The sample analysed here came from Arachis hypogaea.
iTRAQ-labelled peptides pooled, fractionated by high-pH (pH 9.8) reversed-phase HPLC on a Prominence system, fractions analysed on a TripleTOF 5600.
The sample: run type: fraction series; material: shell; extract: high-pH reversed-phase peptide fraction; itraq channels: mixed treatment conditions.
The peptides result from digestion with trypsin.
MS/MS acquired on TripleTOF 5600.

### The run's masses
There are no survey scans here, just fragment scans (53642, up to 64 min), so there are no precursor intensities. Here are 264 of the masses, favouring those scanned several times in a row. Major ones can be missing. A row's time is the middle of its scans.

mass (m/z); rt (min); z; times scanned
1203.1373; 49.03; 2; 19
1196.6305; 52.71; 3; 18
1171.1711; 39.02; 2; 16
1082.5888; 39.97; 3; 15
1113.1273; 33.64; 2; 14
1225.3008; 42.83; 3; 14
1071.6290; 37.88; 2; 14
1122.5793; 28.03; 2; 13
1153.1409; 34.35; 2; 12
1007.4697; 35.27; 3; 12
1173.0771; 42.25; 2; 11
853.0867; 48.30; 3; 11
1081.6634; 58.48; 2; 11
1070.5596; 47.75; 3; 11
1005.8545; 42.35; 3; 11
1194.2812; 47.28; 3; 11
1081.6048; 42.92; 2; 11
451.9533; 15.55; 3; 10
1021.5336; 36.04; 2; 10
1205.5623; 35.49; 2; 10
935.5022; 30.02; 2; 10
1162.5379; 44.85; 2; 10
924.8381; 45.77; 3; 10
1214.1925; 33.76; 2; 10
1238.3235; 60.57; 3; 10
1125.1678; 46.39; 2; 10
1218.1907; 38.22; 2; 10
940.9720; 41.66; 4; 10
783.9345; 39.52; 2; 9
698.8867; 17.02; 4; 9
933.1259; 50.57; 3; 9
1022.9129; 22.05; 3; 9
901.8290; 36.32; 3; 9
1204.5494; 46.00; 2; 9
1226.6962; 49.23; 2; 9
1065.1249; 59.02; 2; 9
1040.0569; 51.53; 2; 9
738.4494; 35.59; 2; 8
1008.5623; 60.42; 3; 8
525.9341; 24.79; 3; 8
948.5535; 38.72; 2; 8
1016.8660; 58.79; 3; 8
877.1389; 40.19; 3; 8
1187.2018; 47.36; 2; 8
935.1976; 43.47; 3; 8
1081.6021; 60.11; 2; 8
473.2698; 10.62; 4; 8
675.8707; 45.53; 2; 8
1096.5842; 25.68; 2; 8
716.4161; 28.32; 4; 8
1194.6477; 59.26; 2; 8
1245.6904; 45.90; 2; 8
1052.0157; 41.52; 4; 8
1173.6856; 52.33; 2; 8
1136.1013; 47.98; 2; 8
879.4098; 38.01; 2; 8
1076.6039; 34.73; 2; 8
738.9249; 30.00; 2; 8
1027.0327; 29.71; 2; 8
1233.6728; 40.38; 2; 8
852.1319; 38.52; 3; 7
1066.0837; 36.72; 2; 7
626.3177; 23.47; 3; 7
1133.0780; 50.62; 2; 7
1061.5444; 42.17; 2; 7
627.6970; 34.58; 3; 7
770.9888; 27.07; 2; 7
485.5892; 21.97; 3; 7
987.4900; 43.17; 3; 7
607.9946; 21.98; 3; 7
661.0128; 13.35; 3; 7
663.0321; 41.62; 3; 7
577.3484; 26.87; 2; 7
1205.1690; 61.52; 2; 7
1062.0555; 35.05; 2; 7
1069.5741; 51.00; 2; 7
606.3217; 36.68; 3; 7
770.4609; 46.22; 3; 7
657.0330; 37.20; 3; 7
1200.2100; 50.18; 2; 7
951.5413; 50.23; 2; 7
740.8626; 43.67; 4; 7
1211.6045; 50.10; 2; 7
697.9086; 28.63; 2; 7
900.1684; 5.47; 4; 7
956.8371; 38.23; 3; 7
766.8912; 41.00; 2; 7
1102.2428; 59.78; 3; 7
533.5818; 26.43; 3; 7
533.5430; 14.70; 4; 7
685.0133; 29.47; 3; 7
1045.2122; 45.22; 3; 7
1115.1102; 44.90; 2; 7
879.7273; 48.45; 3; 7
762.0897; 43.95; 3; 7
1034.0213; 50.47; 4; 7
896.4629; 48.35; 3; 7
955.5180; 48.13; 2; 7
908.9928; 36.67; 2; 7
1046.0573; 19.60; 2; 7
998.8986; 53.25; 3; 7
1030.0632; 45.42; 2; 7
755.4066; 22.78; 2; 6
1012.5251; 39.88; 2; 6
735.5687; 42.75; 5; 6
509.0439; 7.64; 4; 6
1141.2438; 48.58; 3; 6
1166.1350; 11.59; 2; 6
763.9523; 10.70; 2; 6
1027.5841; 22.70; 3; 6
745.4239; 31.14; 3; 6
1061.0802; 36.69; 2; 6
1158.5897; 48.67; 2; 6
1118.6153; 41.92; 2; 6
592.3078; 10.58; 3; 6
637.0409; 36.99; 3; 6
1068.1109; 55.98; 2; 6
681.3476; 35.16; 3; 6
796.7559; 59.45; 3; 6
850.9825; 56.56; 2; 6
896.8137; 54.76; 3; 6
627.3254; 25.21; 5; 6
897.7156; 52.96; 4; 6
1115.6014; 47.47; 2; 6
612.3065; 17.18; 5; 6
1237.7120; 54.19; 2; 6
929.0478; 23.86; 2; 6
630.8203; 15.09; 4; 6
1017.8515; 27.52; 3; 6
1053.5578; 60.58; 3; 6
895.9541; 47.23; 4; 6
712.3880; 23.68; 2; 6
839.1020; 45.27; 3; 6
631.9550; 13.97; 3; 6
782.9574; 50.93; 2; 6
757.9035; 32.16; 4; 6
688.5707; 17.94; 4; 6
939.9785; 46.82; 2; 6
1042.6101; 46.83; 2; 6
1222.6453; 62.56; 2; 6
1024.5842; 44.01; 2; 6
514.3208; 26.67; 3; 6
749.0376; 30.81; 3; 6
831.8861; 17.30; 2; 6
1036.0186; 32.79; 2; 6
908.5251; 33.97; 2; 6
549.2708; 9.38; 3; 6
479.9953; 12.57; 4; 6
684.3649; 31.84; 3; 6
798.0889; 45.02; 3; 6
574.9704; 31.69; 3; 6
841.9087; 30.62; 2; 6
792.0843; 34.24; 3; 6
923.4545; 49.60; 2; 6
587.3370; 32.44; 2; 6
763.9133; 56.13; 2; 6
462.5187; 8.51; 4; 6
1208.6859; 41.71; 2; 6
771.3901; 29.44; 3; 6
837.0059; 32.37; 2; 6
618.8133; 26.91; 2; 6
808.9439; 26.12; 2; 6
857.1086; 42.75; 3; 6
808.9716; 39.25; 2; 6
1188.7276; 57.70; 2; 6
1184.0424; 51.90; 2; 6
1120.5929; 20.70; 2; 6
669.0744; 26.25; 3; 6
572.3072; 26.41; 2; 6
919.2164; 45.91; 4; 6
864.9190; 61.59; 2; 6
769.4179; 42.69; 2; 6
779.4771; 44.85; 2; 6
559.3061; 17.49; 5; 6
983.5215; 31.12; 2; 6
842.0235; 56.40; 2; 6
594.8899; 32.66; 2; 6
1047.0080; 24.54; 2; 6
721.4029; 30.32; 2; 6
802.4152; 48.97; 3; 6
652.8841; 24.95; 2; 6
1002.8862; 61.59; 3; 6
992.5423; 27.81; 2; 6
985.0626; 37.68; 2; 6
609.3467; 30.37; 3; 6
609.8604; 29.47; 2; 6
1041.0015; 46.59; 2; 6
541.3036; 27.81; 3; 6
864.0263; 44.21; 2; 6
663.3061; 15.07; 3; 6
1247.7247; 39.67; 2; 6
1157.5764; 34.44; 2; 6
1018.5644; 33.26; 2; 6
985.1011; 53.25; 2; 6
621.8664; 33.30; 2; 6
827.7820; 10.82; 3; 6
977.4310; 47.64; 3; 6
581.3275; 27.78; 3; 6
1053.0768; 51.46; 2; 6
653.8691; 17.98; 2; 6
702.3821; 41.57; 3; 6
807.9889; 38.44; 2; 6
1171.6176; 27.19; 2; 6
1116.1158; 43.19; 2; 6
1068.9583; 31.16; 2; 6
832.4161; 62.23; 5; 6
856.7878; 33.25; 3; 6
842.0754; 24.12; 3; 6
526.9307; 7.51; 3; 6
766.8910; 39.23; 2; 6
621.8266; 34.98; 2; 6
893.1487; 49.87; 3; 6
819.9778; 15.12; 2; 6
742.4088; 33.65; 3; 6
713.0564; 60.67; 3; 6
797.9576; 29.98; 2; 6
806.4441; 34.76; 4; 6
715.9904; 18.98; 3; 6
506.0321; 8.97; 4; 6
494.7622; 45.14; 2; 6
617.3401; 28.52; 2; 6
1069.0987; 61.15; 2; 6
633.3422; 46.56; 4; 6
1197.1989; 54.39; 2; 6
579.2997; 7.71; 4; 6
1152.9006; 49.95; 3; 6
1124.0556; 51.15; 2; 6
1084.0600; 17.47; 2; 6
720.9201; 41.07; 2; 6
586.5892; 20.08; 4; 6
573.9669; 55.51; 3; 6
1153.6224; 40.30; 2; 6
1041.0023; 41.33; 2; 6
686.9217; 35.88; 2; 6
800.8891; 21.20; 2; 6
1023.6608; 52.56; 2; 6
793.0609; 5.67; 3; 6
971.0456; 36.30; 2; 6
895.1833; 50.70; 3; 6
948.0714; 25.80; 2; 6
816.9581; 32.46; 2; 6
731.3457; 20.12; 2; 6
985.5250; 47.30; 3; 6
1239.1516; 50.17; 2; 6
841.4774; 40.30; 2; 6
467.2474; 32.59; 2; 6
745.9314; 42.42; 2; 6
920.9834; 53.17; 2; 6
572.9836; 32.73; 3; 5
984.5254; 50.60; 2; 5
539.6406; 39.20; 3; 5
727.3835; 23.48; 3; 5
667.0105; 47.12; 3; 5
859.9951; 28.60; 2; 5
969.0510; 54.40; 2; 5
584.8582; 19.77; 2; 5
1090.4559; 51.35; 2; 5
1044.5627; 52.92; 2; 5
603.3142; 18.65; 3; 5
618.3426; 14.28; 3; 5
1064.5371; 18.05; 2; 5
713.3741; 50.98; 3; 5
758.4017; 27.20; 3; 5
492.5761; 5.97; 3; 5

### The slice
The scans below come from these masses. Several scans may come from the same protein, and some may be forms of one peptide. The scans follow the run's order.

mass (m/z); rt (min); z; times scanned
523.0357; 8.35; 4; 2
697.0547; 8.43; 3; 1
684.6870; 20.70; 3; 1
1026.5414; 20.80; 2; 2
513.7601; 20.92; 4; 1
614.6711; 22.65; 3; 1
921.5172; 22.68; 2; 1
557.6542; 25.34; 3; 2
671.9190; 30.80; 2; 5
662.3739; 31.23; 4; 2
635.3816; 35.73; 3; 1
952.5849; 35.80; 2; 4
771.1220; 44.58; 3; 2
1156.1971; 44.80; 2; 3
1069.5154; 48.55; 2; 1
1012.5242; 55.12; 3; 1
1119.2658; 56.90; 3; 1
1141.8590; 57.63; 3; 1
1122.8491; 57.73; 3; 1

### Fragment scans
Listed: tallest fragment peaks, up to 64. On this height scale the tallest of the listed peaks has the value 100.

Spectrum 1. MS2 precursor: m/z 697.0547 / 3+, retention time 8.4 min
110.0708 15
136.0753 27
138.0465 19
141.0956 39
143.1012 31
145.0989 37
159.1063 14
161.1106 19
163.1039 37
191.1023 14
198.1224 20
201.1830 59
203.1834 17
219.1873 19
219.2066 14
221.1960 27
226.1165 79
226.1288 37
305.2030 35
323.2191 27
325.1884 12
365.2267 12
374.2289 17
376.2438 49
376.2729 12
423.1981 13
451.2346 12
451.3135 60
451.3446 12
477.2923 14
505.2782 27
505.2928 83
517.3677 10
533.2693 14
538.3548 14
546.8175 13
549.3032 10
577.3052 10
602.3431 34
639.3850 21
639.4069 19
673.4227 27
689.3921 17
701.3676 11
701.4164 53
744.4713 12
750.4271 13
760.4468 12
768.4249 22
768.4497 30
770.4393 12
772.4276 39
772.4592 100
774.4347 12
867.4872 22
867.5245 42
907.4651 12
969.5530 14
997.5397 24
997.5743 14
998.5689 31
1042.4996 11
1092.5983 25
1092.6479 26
Labelled peaks: 451.3135: y1 +K(itraq8), 538.3548: y2 +S, 639.4069: y3 +T, 768.4497: y4 +E, 867.5245: y5 +V, 1092.6479: y7 +PQ, 546.8175: y7++, 376.2438: b1 +(itraq8)-A, 505.2928: b2 +E, 602.3431: b3 +P, 701.4164: b4 +V, 772.4592: b5 +A, 997.5743: b7 +PQ, 750.4271: y4-H2O, 477.2923: a2, 673.4227: a4, 325.1884: internal PQV, 451.2346: internal PQPQ
Assignment: (itraq8)-AEPVAPQPQVETSK(itraq8)
Probability correct: 0.99
Competing matches: none found
From: Arf-GAP domain-containing protein (Ahy_B08g092826, A0A444Y4L8)

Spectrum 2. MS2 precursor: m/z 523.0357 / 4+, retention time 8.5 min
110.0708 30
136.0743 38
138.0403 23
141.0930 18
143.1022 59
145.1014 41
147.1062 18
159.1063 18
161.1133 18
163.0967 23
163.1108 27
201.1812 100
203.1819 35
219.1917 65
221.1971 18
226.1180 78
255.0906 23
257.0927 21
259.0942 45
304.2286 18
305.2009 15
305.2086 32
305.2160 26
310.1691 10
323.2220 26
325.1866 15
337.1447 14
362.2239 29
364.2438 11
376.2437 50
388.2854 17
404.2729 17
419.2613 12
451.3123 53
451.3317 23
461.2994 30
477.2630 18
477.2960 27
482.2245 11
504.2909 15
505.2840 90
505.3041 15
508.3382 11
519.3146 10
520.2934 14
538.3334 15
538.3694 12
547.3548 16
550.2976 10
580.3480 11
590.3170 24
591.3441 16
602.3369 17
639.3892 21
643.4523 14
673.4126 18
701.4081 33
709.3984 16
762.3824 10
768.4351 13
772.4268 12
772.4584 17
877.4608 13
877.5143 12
Same neutral mass as scan 1, at another charge and at about the same time. Shared peaks include scan 1's b1, b2, b3, b4, y1 and y4.
Labelled peaks: 451.3123: y1 +K(itraq8), 538.3334: y2 +S, 639.3892: y3 +T, 768.4351: y4 +E, 376.2437: b1 +(itraq8)-A, 505.2840: b2 +E, 602.3369: b3 +P, 701.4081: b4 +V, 772.4268: b5 +A, 477.2960: a2, 673.4126: a4, 305.2086: tag ion
Assignment: (itraq8)-AEPVAPQPQVETSK(itraq8)
Probability correct: 0.99
Competing matches: none found
From: Arf-GAP domain-containing protein (Ahy_B08g092826, A0A444Y4L8)

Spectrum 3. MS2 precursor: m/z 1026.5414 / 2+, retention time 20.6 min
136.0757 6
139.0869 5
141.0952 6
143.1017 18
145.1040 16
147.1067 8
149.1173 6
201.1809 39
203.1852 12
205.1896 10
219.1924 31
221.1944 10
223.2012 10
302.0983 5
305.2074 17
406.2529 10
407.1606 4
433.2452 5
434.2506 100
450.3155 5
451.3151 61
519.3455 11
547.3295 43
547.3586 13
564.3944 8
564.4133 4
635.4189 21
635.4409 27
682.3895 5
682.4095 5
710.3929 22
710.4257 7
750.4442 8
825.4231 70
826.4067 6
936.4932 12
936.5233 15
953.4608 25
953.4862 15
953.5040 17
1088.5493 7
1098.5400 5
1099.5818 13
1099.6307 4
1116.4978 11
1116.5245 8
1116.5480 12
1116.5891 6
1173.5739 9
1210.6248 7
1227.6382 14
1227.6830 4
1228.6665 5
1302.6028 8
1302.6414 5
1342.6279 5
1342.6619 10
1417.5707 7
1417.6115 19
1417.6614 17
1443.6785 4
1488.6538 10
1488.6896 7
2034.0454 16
Labelled peaks: 451.3151: y1 +K(itraq8), 564.3944: y2 +L, 635.4409: y3 +A, 936.5233: y6 +GED, 1099.5818: y7 +Y, 1227.6382: y8 +Q, 1342.6619: y9 +D, 434.2506: b1 +(itraq8)-E, 547.3295: b2 +I, 710.3929: b3 +Y, 825.4231: b4 +D, 953.4862: b5 +Q, 1116.5480: b6 +Y, 1173.5739: b7 +G, 1302.6028: b8 +E, 1417.6614: b9 +D, 1488.6896: b10 +A, 1210.6248: y8-NH3, 1098.5400: b6-H2O, 406.2529: a1, 519.3455: a2, 682.4095: a3, 1088.5493: a6, 302.0983: internal GED, 136.0757: Y immonium
Assignment: (itraq8)-EIYDQYGEDALK(itraq8)
Probability correct: 0.95
Competing matches: none found
From: DnaJ protein (Ahy_A08g039572, A0A444Y7B3)

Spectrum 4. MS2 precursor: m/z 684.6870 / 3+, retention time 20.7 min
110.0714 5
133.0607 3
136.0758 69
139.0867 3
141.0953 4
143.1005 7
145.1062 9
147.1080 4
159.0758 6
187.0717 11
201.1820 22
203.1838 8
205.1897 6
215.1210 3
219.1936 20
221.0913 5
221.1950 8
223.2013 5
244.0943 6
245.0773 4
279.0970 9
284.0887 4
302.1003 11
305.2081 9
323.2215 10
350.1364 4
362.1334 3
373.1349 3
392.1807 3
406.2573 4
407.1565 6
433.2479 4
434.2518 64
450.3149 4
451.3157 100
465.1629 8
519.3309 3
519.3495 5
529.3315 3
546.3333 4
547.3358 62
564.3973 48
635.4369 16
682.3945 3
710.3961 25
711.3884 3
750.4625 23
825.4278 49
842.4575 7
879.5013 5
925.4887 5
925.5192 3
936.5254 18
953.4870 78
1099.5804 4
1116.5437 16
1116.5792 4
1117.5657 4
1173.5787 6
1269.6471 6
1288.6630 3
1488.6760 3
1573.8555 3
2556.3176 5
The same neutral mass as scan 3, in a different charge state and at about the same time. Shared peaks include scan 3's b6, b7, b10, y1, y2, y3, y6 and y7.
Labelled peaks: 451.3157: y1 +K(itraq8), 564.3973: y2 +L, 635.4369: y3 +A, 750.4625: y4 +D, 879.5013: y5 +E, 936.5254: y6 +G, 1099.5804: y7 +Y, 434.2518: b1 +(itraq8)-E, 547.3358: b2 +I, 710.3961: b3 +Y, 825.4278: b4 +D, 953.4870: b5 +Q, 1116.5437: b6 +Y, 1173.5787: b7 +G, 1488.6760: b10 +EDA, 529.3315: b2-H2O, 406.2573: a1, 519.3495: a2, 682.3945: a3, 925.4887: a5, 159.0758: internal GE-CO, 187.0717: internal GE, 221.0913: internal YG, 245.0773: internal ED, 279.0970: internal YD, 373.1349: internal GEDA, 392.1807: internal IYD, 407.1565: internal YDQ, 136.0758: Y immonium
Assignment: (itraq8)-EIYDQYGEDALK(itraq8)
Probability correct: 0.95
Competing matches: none found
From: DnaJ protein (Ahy_A08g039572, A0A444Y7B3)

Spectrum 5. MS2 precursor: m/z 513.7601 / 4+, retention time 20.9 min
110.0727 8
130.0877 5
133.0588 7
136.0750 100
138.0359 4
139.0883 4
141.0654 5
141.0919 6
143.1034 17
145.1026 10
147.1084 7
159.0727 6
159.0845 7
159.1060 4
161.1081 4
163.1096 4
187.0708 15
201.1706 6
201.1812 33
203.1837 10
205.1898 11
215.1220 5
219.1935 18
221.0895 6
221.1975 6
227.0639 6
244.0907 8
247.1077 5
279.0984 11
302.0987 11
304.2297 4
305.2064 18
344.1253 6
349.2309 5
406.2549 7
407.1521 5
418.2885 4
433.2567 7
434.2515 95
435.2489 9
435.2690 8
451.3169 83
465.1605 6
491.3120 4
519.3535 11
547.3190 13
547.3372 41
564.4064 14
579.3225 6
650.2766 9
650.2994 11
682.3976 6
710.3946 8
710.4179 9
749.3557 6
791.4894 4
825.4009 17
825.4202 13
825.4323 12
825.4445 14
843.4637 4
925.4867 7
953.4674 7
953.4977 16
The same neutral mass as scan 4, in a different charge state and at about the same time. The peaks in common include scan 4's b1, b2, b3, b4, b5, y1 and y2.
Labelled peaks: 451.3169: y1 +K(itraq8), 564.4064: y2 +L, 434.2515: b1 +(itraq8)-E, 547.3372: b2 +I, 710.3946: b3 +Y, 825.4323: b4 +D, 953.4977: b5 +Q, 406.2549: a1, 519.3535: a2, 682.3976: a3, 925.4867: a5, 187.0708: internal GE, 221.0895: internal YG, 244.0907: internal DQ, 279.0984: internal YD, 302.0987: internal GED, 407.1521: internal YDQ, 465.1605: internal YGED, 136.0750: Y immonium
Assignment: (itraq8)-EIYDQYGEDALK(itraq8)
Probability correct: 0.95
Competing matches: none found
From: DnaJ protein (Ahy_A08g039572, A0A444Y7B3)

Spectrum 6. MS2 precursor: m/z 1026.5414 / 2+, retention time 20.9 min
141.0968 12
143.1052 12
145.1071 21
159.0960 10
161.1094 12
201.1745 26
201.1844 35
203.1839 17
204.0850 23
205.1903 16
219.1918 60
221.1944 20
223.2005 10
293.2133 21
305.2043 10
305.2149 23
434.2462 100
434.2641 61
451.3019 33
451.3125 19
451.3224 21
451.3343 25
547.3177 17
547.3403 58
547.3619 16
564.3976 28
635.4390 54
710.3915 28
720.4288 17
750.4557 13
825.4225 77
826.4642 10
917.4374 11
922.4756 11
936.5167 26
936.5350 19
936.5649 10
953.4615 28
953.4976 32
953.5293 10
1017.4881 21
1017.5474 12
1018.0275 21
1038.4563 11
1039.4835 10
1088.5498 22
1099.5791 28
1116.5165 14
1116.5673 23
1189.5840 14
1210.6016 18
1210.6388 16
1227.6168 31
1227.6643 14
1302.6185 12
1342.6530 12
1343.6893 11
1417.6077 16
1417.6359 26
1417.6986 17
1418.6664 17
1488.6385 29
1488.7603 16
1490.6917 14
Same precursor as scan 3 and at about the same time. Recurring here: that scan's b9, y1, y2, y3, y6, y7, y8 and y9.
Labelled peaks: 451.3224: y1 +K(itraq8), 564.3976: y2 +L, 635.4390: y3 +A, 750.4557: y4 +D, 936.5350: y6 +GE, 1099.5791: y7 +Y, 1227.6643: y8 +Q, 1342.6530: y9 +D, 547.3403: b2 +(itraq8)-EI, 710.3915: b3 +Y, 825.4225: b4 +D, 953.4976: b5 +Q, 1116.5673: b6 +Y, 1302.6185: b8 +GE, 1417.6359: b9 +D, 1210.6388: y8-NH3, 1088.5498: a6, 1017.5474: precursor-H2O++, 1018.0275: precursor-NH3++, 305.2149: tag ion
Assignment: (itraq8)-EIYDQYGEDALK(itraq8)
Probability correct: 0.95
Competing matches: none found
From: DnaJ protein (Ahy_A08g039572, A0A444Y7B3)

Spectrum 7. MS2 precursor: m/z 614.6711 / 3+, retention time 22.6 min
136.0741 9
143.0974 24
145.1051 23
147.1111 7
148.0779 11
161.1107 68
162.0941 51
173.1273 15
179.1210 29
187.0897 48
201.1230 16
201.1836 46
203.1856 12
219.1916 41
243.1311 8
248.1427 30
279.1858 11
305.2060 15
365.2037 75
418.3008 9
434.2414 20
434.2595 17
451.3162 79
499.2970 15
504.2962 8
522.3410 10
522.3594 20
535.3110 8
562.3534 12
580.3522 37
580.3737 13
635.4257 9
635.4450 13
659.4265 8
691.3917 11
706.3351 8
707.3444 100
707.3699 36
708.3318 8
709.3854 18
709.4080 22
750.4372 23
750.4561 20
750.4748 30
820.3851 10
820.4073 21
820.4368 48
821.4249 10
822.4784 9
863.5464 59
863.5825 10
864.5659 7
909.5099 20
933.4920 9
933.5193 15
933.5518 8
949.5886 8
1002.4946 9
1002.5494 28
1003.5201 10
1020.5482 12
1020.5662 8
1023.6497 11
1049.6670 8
Labelled peaks: 451.3162: y1 +K(itraq8), 580.3522: y2 +E, 709.4080: y3 +E, 822.4784: y4 +L, 909.5099: y5 +S, 434.2595: b1 +(itraq8)-E, 535.3110: b2 +T, 707.3444: b4 +GD, 820.4368: b5 +I, 933.5193: b6 +L, 1020.5482: b7 +S, 562.3534: y2-H2O, 691.3917: y3-H2O, 1002.5494: b7-H2O
Assignment: (itraq8)-ETGDILSLEEK(itraq8)
Probability correct: 0.99
Competing matches: none found
From: ATP-grasp domain-containing protein (Ahy_B04g071272, A0A444ZKC7)

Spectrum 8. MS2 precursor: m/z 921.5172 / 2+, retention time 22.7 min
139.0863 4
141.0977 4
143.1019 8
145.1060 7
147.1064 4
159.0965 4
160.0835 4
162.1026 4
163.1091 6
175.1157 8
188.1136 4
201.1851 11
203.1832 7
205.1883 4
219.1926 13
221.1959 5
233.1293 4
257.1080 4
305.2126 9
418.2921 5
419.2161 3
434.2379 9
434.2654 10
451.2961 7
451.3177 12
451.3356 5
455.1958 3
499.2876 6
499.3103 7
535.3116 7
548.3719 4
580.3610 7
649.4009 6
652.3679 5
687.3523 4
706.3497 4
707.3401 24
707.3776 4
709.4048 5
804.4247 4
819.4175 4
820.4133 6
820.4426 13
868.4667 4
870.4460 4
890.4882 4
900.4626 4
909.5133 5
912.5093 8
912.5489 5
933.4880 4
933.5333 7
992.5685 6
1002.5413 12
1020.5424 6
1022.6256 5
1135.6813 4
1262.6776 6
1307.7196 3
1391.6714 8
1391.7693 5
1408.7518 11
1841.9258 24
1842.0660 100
Same neutral mass as scan 7, in a different charge state and at about the same time. Recurring here: that scan's b4, b5, b6, b7, y1, y2, y3 and y5.
Labelled peaks: 451.3177: y1 +K(itraq8), 580.3610: y2 +E, 709.4048: y3 +E, 909.5133: y5 +SL, 1135.6813: y7 +IL, 1307.7196: y9 +GD, 535.3116: b2 +(itraq8)-ET, 707.3401: b4 +GD, 820.4426: b5 +I, 933.5333: b6 +L, 1020.5424: b7 +S, 1262.6776: b9 +LE, 1391.7693: y10-NH3, 1002.5413: b7-H2O, 912.5093: precursor-H2O++, 305.2126: tag ion
Assignment: (itraq8)-ETGDILSLEEK(itraq8)
Probability correct: 0.99
Competing matches: none found
From: ATP-grasp domain-containing protein (Ahy_B04g071272, A0A444ZKC7)

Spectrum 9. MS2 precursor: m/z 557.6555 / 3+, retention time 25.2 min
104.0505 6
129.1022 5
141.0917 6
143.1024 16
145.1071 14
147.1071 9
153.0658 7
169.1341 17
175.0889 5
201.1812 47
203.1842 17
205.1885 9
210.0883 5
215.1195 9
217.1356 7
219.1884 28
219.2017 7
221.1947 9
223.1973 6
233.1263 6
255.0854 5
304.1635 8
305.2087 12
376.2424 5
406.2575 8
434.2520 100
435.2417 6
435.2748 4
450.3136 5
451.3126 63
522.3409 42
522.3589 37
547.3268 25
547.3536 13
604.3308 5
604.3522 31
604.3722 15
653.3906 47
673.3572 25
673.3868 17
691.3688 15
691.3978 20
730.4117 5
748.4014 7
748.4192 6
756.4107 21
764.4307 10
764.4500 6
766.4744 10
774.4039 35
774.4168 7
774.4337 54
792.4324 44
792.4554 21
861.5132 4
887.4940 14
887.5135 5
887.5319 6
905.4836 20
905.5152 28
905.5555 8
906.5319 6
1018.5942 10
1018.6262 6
Labelled peaks: 451.3126: y1 +K(itraq8), 522.3589: y2 +A, 653.3906: y3 +M, 766.4744: y4 +L, 434.2520: b1 +(itraq8)-E, 547.3268: b2 +L, 604.3522: b3 +G, 691.3978: b4 +S, 792.4324: b5 +T, 905.5152: b6 +L, 1018.5942: b7 +L, 673.3868: b4-H2O, 774.4337: b5-H2O, 887.5135: b6-H2O, 406.2575: a1, 104.0505: M immonium, 305.2087: tag ion
Assignment: (itraq8)-ELGSTLLMAK(itraq8)
Probability correct: 0.99
Competing matches: none found
From: protein disulfide-isomerase (Ahy_A07g037335, A0A444Y916)

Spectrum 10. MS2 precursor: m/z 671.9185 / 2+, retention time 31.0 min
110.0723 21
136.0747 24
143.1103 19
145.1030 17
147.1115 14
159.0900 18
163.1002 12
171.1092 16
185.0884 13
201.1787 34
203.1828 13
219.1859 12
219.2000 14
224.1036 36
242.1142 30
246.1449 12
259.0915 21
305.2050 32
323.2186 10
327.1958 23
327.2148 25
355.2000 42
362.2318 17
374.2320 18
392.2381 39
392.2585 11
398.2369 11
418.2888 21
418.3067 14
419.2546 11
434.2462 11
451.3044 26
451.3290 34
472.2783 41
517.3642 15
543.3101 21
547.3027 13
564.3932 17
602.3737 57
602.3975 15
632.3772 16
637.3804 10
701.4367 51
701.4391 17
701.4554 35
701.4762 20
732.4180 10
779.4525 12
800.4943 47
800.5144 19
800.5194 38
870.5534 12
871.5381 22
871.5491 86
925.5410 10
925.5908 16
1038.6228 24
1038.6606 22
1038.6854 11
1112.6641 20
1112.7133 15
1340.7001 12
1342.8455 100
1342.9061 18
Labelled peaks: 472.2783: y5, 543.3101: y6 +A, 392.2381: b1 +(itraq8)-S, 602.3737: b3 +PI, 701.4554: b4 +V, 800.5194: b5 +V, 871.5491: b6 +A, 1112.6641: b9 +PSG, 224.1036: internal PSG-H2O, 242.1142: internal PSG
Assignment: (itraq8)-SPIVVAPSGIV
Probability correct: 0.80
Competing matches: none found
From: Subtilisin-like protease SBT1.9 (Ahy_B09g098356, A0A444XRN6), if the peptide is right

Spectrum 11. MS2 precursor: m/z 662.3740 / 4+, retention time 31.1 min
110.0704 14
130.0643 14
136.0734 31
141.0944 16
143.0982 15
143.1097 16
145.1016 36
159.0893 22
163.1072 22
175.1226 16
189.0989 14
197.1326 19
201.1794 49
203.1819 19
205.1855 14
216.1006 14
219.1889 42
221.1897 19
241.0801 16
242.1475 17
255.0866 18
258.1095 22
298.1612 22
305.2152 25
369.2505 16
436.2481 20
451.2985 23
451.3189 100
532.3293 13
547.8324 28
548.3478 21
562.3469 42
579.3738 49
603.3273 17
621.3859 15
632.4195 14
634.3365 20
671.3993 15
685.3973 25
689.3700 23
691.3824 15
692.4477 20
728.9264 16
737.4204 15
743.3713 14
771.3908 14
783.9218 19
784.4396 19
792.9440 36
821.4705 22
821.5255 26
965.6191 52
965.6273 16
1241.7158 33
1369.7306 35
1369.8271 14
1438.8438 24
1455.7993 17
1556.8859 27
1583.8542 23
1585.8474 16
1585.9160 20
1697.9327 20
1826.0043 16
Labelled peaks: 451.3189: y1 +K(itraq8), 579.3738: y2 +Q, 692.4477: y3 +L, 965.6273: b3 +(itraq8)-K(itraq8)LD, 547.8324: b4++ +E, 1241.7158: b5 +F, 685.3973: b6++ +Q, 728.9264: b7++ +S, 792.9440: b8++ +Q, 1826.0043: b10 +LQ, 562.3469: y2-NH3, 1438.8438: b7-H2O, 784.4396: b8-NH3++
Assignment: (itraq8)-K(itraq8)LDEFQSQLQELQK(itraq8)
Probability correct: 0.99
Competing matches: none found
From: 65-kDa microtubule-associated protein (Ahy_A01g004680, A0A445EWU8)

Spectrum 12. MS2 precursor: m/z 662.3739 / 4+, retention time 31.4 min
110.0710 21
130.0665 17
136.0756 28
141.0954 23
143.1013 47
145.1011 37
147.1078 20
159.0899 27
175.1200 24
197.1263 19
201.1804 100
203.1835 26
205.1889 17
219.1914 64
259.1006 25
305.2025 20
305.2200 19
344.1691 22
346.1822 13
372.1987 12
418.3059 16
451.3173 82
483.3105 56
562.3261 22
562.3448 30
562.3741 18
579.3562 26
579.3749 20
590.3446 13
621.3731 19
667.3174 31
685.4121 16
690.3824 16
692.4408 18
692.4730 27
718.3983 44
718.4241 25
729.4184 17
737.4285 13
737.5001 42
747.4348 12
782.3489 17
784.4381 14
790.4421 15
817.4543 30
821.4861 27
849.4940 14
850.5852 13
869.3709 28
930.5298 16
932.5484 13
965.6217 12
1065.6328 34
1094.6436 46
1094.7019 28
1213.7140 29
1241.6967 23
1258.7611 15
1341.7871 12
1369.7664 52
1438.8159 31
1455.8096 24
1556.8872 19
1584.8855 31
Same precursor as scan 11 and at about the same time. Recurring here: that scan's b3, b6++, y1 and y2.
Labelled peaks: 451.3173: y1 +K(itraq8), 579.3749: y2 +Q, 692.4730: y3 +L, 737.5001: b1 +(itraq8)-K(itraq8), 850.5852: b2 +L, 965.6217: b3 +D, 483.3105: b3++, 621.3731: b5++ +EF, 1369.7664: b6 +Q, 685.4121: b6++, 1584.8855: b8 +SQ, 849.4940: b9++ +L, 562.3448: y2-NH3, 932.5484: y5-NH3, 1438.8159: b7-H2O, 784.4381: b8-NH3++, 1341.7871: a6, 1556.8872: a8
Assignment: (itraq8)-K(itraq8)LDEFQSQLQELQK(itraq8)
Probability correct: 0.99
Competing matches: none found
From: 65-kDa microtubule-associated protein (Ahy_A01g004680, A0A445EWU8)

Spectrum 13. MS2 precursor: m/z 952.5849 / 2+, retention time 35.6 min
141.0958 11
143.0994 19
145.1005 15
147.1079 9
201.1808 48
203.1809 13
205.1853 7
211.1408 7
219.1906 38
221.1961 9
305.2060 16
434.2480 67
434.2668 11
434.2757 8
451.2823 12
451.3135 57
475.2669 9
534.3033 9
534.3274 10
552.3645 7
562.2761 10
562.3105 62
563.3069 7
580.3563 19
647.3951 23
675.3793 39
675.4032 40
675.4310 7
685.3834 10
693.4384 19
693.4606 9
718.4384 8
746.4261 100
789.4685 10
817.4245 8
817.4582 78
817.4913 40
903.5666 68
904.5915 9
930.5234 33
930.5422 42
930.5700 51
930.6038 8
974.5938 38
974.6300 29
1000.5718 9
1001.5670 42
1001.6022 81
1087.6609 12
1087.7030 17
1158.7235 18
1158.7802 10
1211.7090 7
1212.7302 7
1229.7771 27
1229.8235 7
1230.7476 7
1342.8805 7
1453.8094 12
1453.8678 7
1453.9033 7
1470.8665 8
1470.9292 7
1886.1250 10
Labelled peaks: 451.3135: y1 +K(itraq8), 580.3563: y2 +E, 693.4384: y3 +L, 903.5666: y5 +PI, 974.6300: y6 +A, 1087.7030: y7 +I, 1158.7235: y8 +A, 1229.7771: y9 +A, 1342.8805: y10 +L, 1470.9292: y11 +Q, 434.2480: b1 +(itraq8)-E, 562.3105: b2 +Q, 675.4032: b3 +L, 746.4261: b4 +A, 817.4582: b5 +A, 930.5700: b6 +I, 1001.6022: b7 +A, 1211.7090: b9 +PI, 1453.8678: b11 +LE, 675.4310: y3-H2O, 1212.7302: y9-NH3, 1453.9033: y11-NH3, 534.3274: a2, 647.3951: a3, 718.4384: a4, 789.4685: a5, 211.1408: internal PI
Assignment: (itraq8)-EQLAAIAPILEK(itraq8)
Probability correct: 0.99
Competing matches: none found
From: 65-kDa microtubule-associated protein (Ahy_A01g004680, A0A445EWU8)

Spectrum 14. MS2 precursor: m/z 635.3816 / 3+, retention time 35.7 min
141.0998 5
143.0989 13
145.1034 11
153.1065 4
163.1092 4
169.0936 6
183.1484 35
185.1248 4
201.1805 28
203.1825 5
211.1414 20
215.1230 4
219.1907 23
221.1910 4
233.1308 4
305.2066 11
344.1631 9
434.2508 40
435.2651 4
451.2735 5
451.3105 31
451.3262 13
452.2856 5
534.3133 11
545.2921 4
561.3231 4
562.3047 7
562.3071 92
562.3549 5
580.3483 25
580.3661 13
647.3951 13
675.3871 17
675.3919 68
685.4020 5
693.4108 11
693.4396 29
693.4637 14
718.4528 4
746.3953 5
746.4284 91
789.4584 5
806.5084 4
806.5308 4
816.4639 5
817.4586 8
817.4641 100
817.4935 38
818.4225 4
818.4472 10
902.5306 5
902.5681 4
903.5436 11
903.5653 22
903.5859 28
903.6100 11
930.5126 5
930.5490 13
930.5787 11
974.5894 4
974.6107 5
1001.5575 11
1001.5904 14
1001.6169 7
Same neutral mass as scan 13, in a different charge state and at about the same time. Shared peaks include that scan's b5, b6, b7, y1, y2, y3, y5 and y6.
Labelled peaks: 451.3105: y1 +K(itraq8), 580.3483: y2 +E, 693.4396: y3 +L, 806.5308: y4 +I, 903.5859: y5 +P, 452.2856: y5++, 974.6107: y6 +A, 434.2508: b1 +(itraq8)-E, 562.3071: b2 +Q, 675.3919: b3 +L, 746.4284: b4 +A, 817.4641: b5 +A, 930.5490: b6 +I, 1001.5904: b7 +A, 562.3549: y2-H2O, 545.2921: b2-NH3, 534.3133: a2, 647.3951: a3, 183.1484: internal PI-CO, 185.1248: internal LA, 211.1414: internal PI
Assignment: (itraq8)-EQLAAIAPILEK(itraq8)
Probability correct: 0.99
Competing matches: none found
From: 65-kDa microtubule-associated protein (Ahy_A01g004680, A0A445EWU8)

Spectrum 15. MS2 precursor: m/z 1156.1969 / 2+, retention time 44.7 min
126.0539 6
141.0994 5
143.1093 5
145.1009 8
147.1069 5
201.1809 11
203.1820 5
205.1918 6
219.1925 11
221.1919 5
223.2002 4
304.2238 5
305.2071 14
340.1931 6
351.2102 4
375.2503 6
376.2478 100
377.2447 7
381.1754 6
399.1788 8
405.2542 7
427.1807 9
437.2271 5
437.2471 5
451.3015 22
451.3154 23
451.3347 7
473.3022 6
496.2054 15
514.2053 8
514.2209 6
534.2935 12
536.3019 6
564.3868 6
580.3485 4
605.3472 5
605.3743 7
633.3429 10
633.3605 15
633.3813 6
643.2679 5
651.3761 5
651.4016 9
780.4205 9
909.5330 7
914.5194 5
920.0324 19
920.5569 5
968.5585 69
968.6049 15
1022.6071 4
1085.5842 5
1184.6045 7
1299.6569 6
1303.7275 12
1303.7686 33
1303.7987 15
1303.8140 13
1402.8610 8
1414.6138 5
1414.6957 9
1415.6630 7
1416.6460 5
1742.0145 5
Labelled peaks: 451.3154: y1 +K(itraq8), 1022.6071: y6, 1303.7686: y9 +PAL, 1402.8610: y10 +V, 1742.0145: y13 +PIE, 920.0324: y14++ +P, 968.5585: y15++ +P, 376.2478: b1 +(itraq8)-A, 473.3022: b2 +P, 909.5330: b6, 536.3019: internal PPIEV, 633.3605: internal PPPIEV
Assignment: (itraq8)-APPPIEVPALSLEELK(itraq8)
Probability correct: 0.90
Competing matches: none found
From: non-specific protein-tyrosine kinase (DS421_19g668730, A0A6B9VEA7)

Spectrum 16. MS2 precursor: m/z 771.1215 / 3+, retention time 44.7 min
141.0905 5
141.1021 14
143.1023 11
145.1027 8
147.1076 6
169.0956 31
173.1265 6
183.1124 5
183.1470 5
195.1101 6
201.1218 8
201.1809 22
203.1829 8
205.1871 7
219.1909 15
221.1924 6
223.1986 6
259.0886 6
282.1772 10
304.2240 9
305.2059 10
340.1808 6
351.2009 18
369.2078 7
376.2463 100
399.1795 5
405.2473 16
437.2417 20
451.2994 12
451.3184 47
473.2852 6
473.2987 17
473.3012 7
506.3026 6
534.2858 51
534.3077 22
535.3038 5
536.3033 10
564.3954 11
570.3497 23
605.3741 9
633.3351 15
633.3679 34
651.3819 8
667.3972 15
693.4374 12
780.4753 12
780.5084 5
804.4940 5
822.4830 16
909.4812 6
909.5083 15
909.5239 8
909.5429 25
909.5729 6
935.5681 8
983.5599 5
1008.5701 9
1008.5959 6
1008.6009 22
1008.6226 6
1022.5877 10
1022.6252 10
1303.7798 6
The same neutral mass as scan 15, at another charge and at about the same time. Shared peaks include that scan's b1, b2, b6, y1, y6 and y9.
Labelled peaks: 451.3184: y1 +K(itraq8), 564.3954: y2 +L, 693.4374: y3 +E, 822.4830: y4 +E, 935.5681: y5 +L, 1022.5877: y6 +S, 1303.7798: y9 +PAL, 376.2463: b1 +(itraq8)-A, 473.3012: b2 +P, 570.3497: b3 +P, 667.3972: b4 +P, 780.4753: b5 +I, 909.5429: b6 +E, 1008.6009: b7 +V, 282.1772: internal PAL, 405.2473: internal PPPI, 534.2858: internal PPPIE, 536.3033: internal PPIEV
Assignment: (itraq8)-APPPIEVPALSLEELK(itraq8)
Probability correct: 0.99
Competing matches: none found
From: non-specific protein-tyrosine kinase (DS421_19g668730, A0A6B9VEA7)

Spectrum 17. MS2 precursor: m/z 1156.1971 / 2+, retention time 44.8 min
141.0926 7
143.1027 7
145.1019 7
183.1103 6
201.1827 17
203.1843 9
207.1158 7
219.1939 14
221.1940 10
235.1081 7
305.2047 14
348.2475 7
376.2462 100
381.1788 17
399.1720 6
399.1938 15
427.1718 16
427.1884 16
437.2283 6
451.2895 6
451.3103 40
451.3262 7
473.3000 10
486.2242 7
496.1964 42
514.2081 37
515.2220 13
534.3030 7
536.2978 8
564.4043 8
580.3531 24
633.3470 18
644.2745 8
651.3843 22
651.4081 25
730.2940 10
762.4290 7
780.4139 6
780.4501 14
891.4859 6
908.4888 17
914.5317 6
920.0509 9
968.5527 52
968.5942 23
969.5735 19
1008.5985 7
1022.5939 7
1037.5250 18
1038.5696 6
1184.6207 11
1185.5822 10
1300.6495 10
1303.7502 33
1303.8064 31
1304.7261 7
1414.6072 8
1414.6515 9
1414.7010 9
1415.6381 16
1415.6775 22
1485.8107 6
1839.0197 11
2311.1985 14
The same precursor as scan 15 and at about the same time. Shared peaks include that scan's b1, b2, y1, y6, y9, y14++ and y15++.
Labelled peaks: 451.3103: y1 +K(itraq8), 564.4043: y2 +L, 1022.5939: y6, 1303.7502: y9 +PAL, 920.0509: y14++, 968.5527: y15++ +P, 376.2462: b1 +(itraq8)-A, 473.3000: b2 +P, 1008.5985: b7, 348.2475: a1
Assignment: (itraq8)-APPPIEVPALSLEELK(itraq8)
Probability correct: 0.90
Competing matches: none found
From: non-specific protein-tyrosine kinase (DS421_19g668730, A0A6B9VEA7)

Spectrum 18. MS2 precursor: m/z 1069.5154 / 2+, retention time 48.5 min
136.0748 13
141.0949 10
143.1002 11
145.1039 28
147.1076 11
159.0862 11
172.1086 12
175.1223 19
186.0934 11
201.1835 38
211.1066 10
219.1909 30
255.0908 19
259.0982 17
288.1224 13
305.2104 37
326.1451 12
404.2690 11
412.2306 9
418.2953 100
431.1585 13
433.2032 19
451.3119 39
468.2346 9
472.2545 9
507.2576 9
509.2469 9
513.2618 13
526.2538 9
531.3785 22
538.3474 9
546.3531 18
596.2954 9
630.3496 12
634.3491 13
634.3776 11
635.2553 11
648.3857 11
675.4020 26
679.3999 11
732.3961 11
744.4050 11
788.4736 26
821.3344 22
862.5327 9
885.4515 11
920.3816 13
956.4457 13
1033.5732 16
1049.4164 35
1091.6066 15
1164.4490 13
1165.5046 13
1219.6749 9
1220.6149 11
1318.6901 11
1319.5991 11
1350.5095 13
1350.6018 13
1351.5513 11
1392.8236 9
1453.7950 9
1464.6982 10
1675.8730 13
Labelled peaks: 175.1223: y1 +R, 433.2032: y3 +EE, 635.2553: y5 +SD, 821.3344: y7 +GE, 920.3816: y8 +V, 1164.4490: y10 +DE, 418.2953: b1 +(itraq8)-L, 546.3531: b2 +Q, 675.4020: b3 +E, 788.4736: b4 +I, 305.2104: tag ion
Assignment: (itraq8)-LQEIWDEVGESDEER
Probability correct: 0.99
Competing matches: none found
From: 65-kDa microtubule-associated protein (Ahy_A01g004680, A0A445EWU8)

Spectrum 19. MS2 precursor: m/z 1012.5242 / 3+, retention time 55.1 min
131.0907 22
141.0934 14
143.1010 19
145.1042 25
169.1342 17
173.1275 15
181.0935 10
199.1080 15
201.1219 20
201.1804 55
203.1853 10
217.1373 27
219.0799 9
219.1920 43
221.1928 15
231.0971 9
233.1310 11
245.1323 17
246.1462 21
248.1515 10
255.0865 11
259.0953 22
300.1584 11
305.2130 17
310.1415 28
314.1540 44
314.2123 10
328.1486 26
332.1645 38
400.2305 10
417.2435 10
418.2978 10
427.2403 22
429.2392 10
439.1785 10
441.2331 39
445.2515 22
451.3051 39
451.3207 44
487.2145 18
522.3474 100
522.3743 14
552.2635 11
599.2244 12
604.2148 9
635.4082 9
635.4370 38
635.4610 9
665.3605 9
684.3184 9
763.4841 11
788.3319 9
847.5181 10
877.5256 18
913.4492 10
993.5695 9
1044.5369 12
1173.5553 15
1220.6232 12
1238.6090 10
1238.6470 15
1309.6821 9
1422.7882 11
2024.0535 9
Labelled peaks: 451.3207: y1 +K(itraq8), 522.3474: y2 +A, 635.4370: y3 +I, 763.4841: y4 +Q, 877.5256: y5 +N, 1238.6470: y8 +DMD, 1309.6821: y9 +A, 245.1323: b2 +IM, 332.1645: b3 +S, 445.2515: b4 +L, 1044.5369: b10, 1220.6232: y8-H2O, 314.1540: b3-H2O, 427.2403: b4-H2O, 913.4492: b9-H2O, 217.1373: a2, 300.1584: internal LAD, 310.1415: internal EPT-H2O, 328.1486: internal EPT, 441.2331: internal IEPT, 305.2130: tag ion
Assignment: IMSLIDSGNIEPTELLADMDNQIAK(itraq8)
Probability correct: 0.90
Competing matches: none found
From: 65-kDa microtubule-associated protein (Ahy_A01g004680, A0A445EWU8)

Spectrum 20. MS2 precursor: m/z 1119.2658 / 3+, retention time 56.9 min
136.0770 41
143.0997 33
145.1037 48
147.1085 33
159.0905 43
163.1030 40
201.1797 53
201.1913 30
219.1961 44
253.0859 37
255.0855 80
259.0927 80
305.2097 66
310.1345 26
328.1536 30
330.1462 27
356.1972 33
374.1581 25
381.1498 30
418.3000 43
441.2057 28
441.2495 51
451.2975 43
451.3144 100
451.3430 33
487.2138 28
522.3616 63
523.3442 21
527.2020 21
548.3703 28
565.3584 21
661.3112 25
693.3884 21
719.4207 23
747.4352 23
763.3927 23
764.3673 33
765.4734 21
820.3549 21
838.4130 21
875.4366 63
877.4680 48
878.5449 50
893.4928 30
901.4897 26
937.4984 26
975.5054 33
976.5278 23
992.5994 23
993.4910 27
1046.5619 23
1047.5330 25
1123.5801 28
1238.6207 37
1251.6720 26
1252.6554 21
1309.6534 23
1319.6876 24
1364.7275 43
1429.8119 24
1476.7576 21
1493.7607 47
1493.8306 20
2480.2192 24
Relative to scan 19, the neutral mass is about 320.22 Da heavier. The peaks in common include scan 19's y1, y8 and y9.
Labelled peaks: 451.3144: y1 +K(itraq8), 522.3616: y2 +A, 1123.5801: y7, 1238.6207: y8 +D, 1309.6534: y9 +A, 418.3000: b1 +(itraq8)-I, 878.5449: b5, 1251.6720: b9, 1364.7275: b10 +I, 1493.7607: b11 +E, 747.4352: b4-H2O, 1476.7576: b11-NH3, 305.2097: tag ion
Assignment: (itraq8)-IM(ox)SLIDSGNIEPTELLADMDNQIAK(itraq8)
Probability correct: 0.90
Competing matches: none found
From: 65-kDa microtubule-associated protein (Ahy_A01g004680, A0A445EWU8)

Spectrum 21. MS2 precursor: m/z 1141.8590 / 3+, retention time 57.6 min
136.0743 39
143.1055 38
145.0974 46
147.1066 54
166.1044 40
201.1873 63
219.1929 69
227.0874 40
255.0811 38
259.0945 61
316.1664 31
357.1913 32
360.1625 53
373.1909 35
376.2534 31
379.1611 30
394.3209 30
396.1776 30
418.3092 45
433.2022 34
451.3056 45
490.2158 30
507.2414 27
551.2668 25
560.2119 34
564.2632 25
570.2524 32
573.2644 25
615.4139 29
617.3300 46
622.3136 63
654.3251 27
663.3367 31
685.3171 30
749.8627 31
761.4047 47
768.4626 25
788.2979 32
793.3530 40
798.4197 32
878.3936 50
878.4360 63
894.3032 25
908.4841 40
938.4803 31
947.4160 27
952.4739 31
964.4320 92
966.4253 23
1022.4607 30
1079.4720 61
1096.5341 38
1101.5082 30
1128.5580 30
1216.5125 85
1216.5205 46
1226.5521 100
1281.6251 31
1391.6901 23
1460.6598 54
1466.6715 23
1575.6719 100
Labelled peaks: 1022.4607: y12, 1079.4720: y13 +G, 1226.5521: y14 +F, 622.3136: b3 +(itraq8)-EGM, 964.4320: b9, 1101.5082: b10 +H, 551.2668: b10++, 1216.5205: b11 +D, 1460.6598: b13 +PF, 1575.6719: b14 +D, 947.4160: y11-H2O
Assignment: (itraq8)-EGMGGGGGGHDPFDIFQSFFGGSPFGSGGGGSR
Probability correct: 0.90
Competing matches: none found
From: DnaJ protein (Ahy_A08g039572, A0A444Y7B3)

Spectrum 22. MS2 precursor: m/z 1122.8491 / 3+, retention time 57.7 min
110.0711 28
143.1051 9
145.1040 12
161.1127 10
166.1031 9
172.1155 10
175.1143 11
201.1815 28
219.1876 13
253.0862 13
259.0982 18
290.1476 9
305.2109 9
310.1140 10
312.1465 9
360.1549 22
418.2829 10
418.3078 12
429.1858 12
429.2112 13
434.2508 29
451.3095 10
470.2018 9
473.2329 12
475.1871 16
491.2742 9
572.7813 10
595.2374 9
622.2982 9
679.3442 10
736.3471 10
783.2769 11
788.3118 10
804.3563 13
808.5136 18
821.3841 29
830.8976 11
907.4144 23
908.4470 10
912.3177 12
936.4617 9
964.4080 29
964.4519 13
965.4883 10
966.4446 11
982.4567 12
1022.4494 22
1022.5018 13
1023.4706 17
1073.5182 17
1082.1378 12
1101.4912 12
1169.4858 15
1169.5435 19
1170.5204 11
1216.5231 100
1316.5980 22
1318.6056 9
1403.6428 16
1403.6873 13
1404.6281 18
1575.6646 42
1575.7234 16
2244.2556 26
Labelled peaks: 175.1143: y1 +R, 821.3841: y9, 1022.4494: y12 +GGS, 1169.5435: y13 +F, 1316.5980: y14 +F, 1403.6428: y15 +S, 434.2508: b1 +(itraq8)-E, 491.2742: b2 +G, 679.3442: b4 +MG, 736.3471: b5 +G, 907.4144: b8 +GGG, 964.4519: b9 +G, 1101.4912: b10 +H, 1216.5231: b11 +D, 1575.6646: b14 +PFD, 982.4567: b17++ +IFQ, 804.3563: y9-NH3, 310.1140: internal GHD, 360.1549: internal DPF, 473.2329: internal PFDI, 110.0711: H immonium, 305.2109: tag ion
Assignment: (itraq8)-EGMGGGGGGHDPFDIFQSFFGGSPFGGGGSSR
Probability correct: 0.90
Competing matches: none found
From: a variant or close relative of DnaJ protein (Ahy_A08g039572, A0A444Y7B3)

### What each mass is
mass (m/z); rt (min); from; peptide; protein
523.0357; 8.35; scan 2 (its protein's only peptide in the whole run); (itraq8)-AEPVAPQPQVETSK(itraq8); Arf-GAP domain-containing protein (A0A444Y4L8) (rests on one peptide)
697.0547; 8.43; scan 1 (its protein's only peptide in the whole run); (itraq8)-AEPVAPQPQVETSK(itraq8); Arf-GAP domain-containing protein (A0A444Y4L8) (rests on one peptide)
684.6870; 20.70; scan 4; (itraq8)-EIYDQYGEDALK(itraq8); DnaJ protein (A0A444Y7B3)
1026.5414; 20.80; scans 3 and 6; (itraq8)-EIYDQYGEDALK(itraq8); DnaJ protein (A0A444Y7B3)
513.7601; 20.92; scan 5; (itraq8)-EIYDQYGEDALK(itraq8); DnaJ protein (A0A444Y7B3)
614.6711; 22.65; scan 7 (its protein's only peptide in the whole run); (itraq8)-ETGDILSLEEK(itraq8); ATP-grasp domain-containing protein (A0A444ZKC7) (rests on one peptide)
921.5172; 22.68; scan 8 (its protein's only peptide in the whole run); (itraq8)-ETGDILSLEEK(itraq8); ATP-grasp domain-containing protein (A0A444ZKC7) (rests on one peptide)
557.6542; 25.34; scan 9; (itraq8)-ELGSTLLMAK(itraq8); protein disulfide-isomerase (A0A444Y916)
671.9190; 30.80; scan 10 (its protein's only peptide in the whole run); (itraq8)-SPIVVAPSGIV (uncertain); Subtilisin-like protease SBT1.9 (A0A444XRN6), if the peptide is right (rests on one peptide)
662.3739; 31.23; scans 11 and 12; (itraq8)-K(itraq8)LDEFQSQLQELQK(itraq8); 65-kDa microtubule-associated protein (A0A445EWU8)
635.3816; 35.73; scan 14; (itraq8)-EQLAAIAPILEK(itraq8); 65-kDa microtubule-associated protein (A0A445EWU8)
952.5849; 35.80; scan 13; (itraq8)-EQLAAIAPILEK(itraq8); 65-kDa microtubule-associated protein (A0A445EWU8)
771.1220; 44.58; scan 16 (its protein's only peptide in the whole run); (itraq8)-APPPIEVPALSLEELK(itraq8); non-specific protein-tyrosine kinase (A0A6B9VEA7) (rests on one peptide)
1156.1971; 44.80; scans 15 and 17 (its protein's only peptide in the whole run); (itraq8)-APPPIEVPALSLEELK(itraq8); non-specific protein-tyrosine kinase (A0A6B9VEA7) (rests on one peptide)
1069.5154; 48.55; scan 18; (itraq8)-LQEIWDEVGESDEER; 65-kDa microtubule-associated protein (A0A445EWU8)
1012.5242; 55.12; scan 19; IMSLIDSGNIEPTELLADMDNQIAK(itraq8); 65-kDa microtubule-associated protein (A0A445EWU8)
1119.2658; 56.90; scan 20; (itraq8)-IM(ox)SLIDSGNIEPTELLADMDNQIAK(itraq8); 65-kDa microtubule-associated protein (A0A445EWU8)
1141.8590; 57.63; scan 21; (itraq8)-EGMGGGGGGHDPFDIFQSFFGGSPFGSGGGGSR; DnaJ protein (A0A444Y7B3)
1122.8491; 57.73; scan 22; (itraq8)-EGMGGGGGGHDPFDIFQSFFGGSPFGGGGSSR; a variant or close relative of DnaJ protein (A0A444Y7B3)

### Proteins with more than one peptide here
- Scans 3, 4, 5, 6, 21 and 22: 3 peptides of DnaJ protein (Ahy_A08g039572, A0A444Y7B3) or of its close relatives.
- Scans 11, 12, 13, 14, 18, 19 and 20: 4 peptides of 65-kDa microtubule-associated protein (Ahy_A01g004680, A0A445EWU8). These scans cover residues 23-37, 102-113, 163-176 and 349-373 of its 583 residues.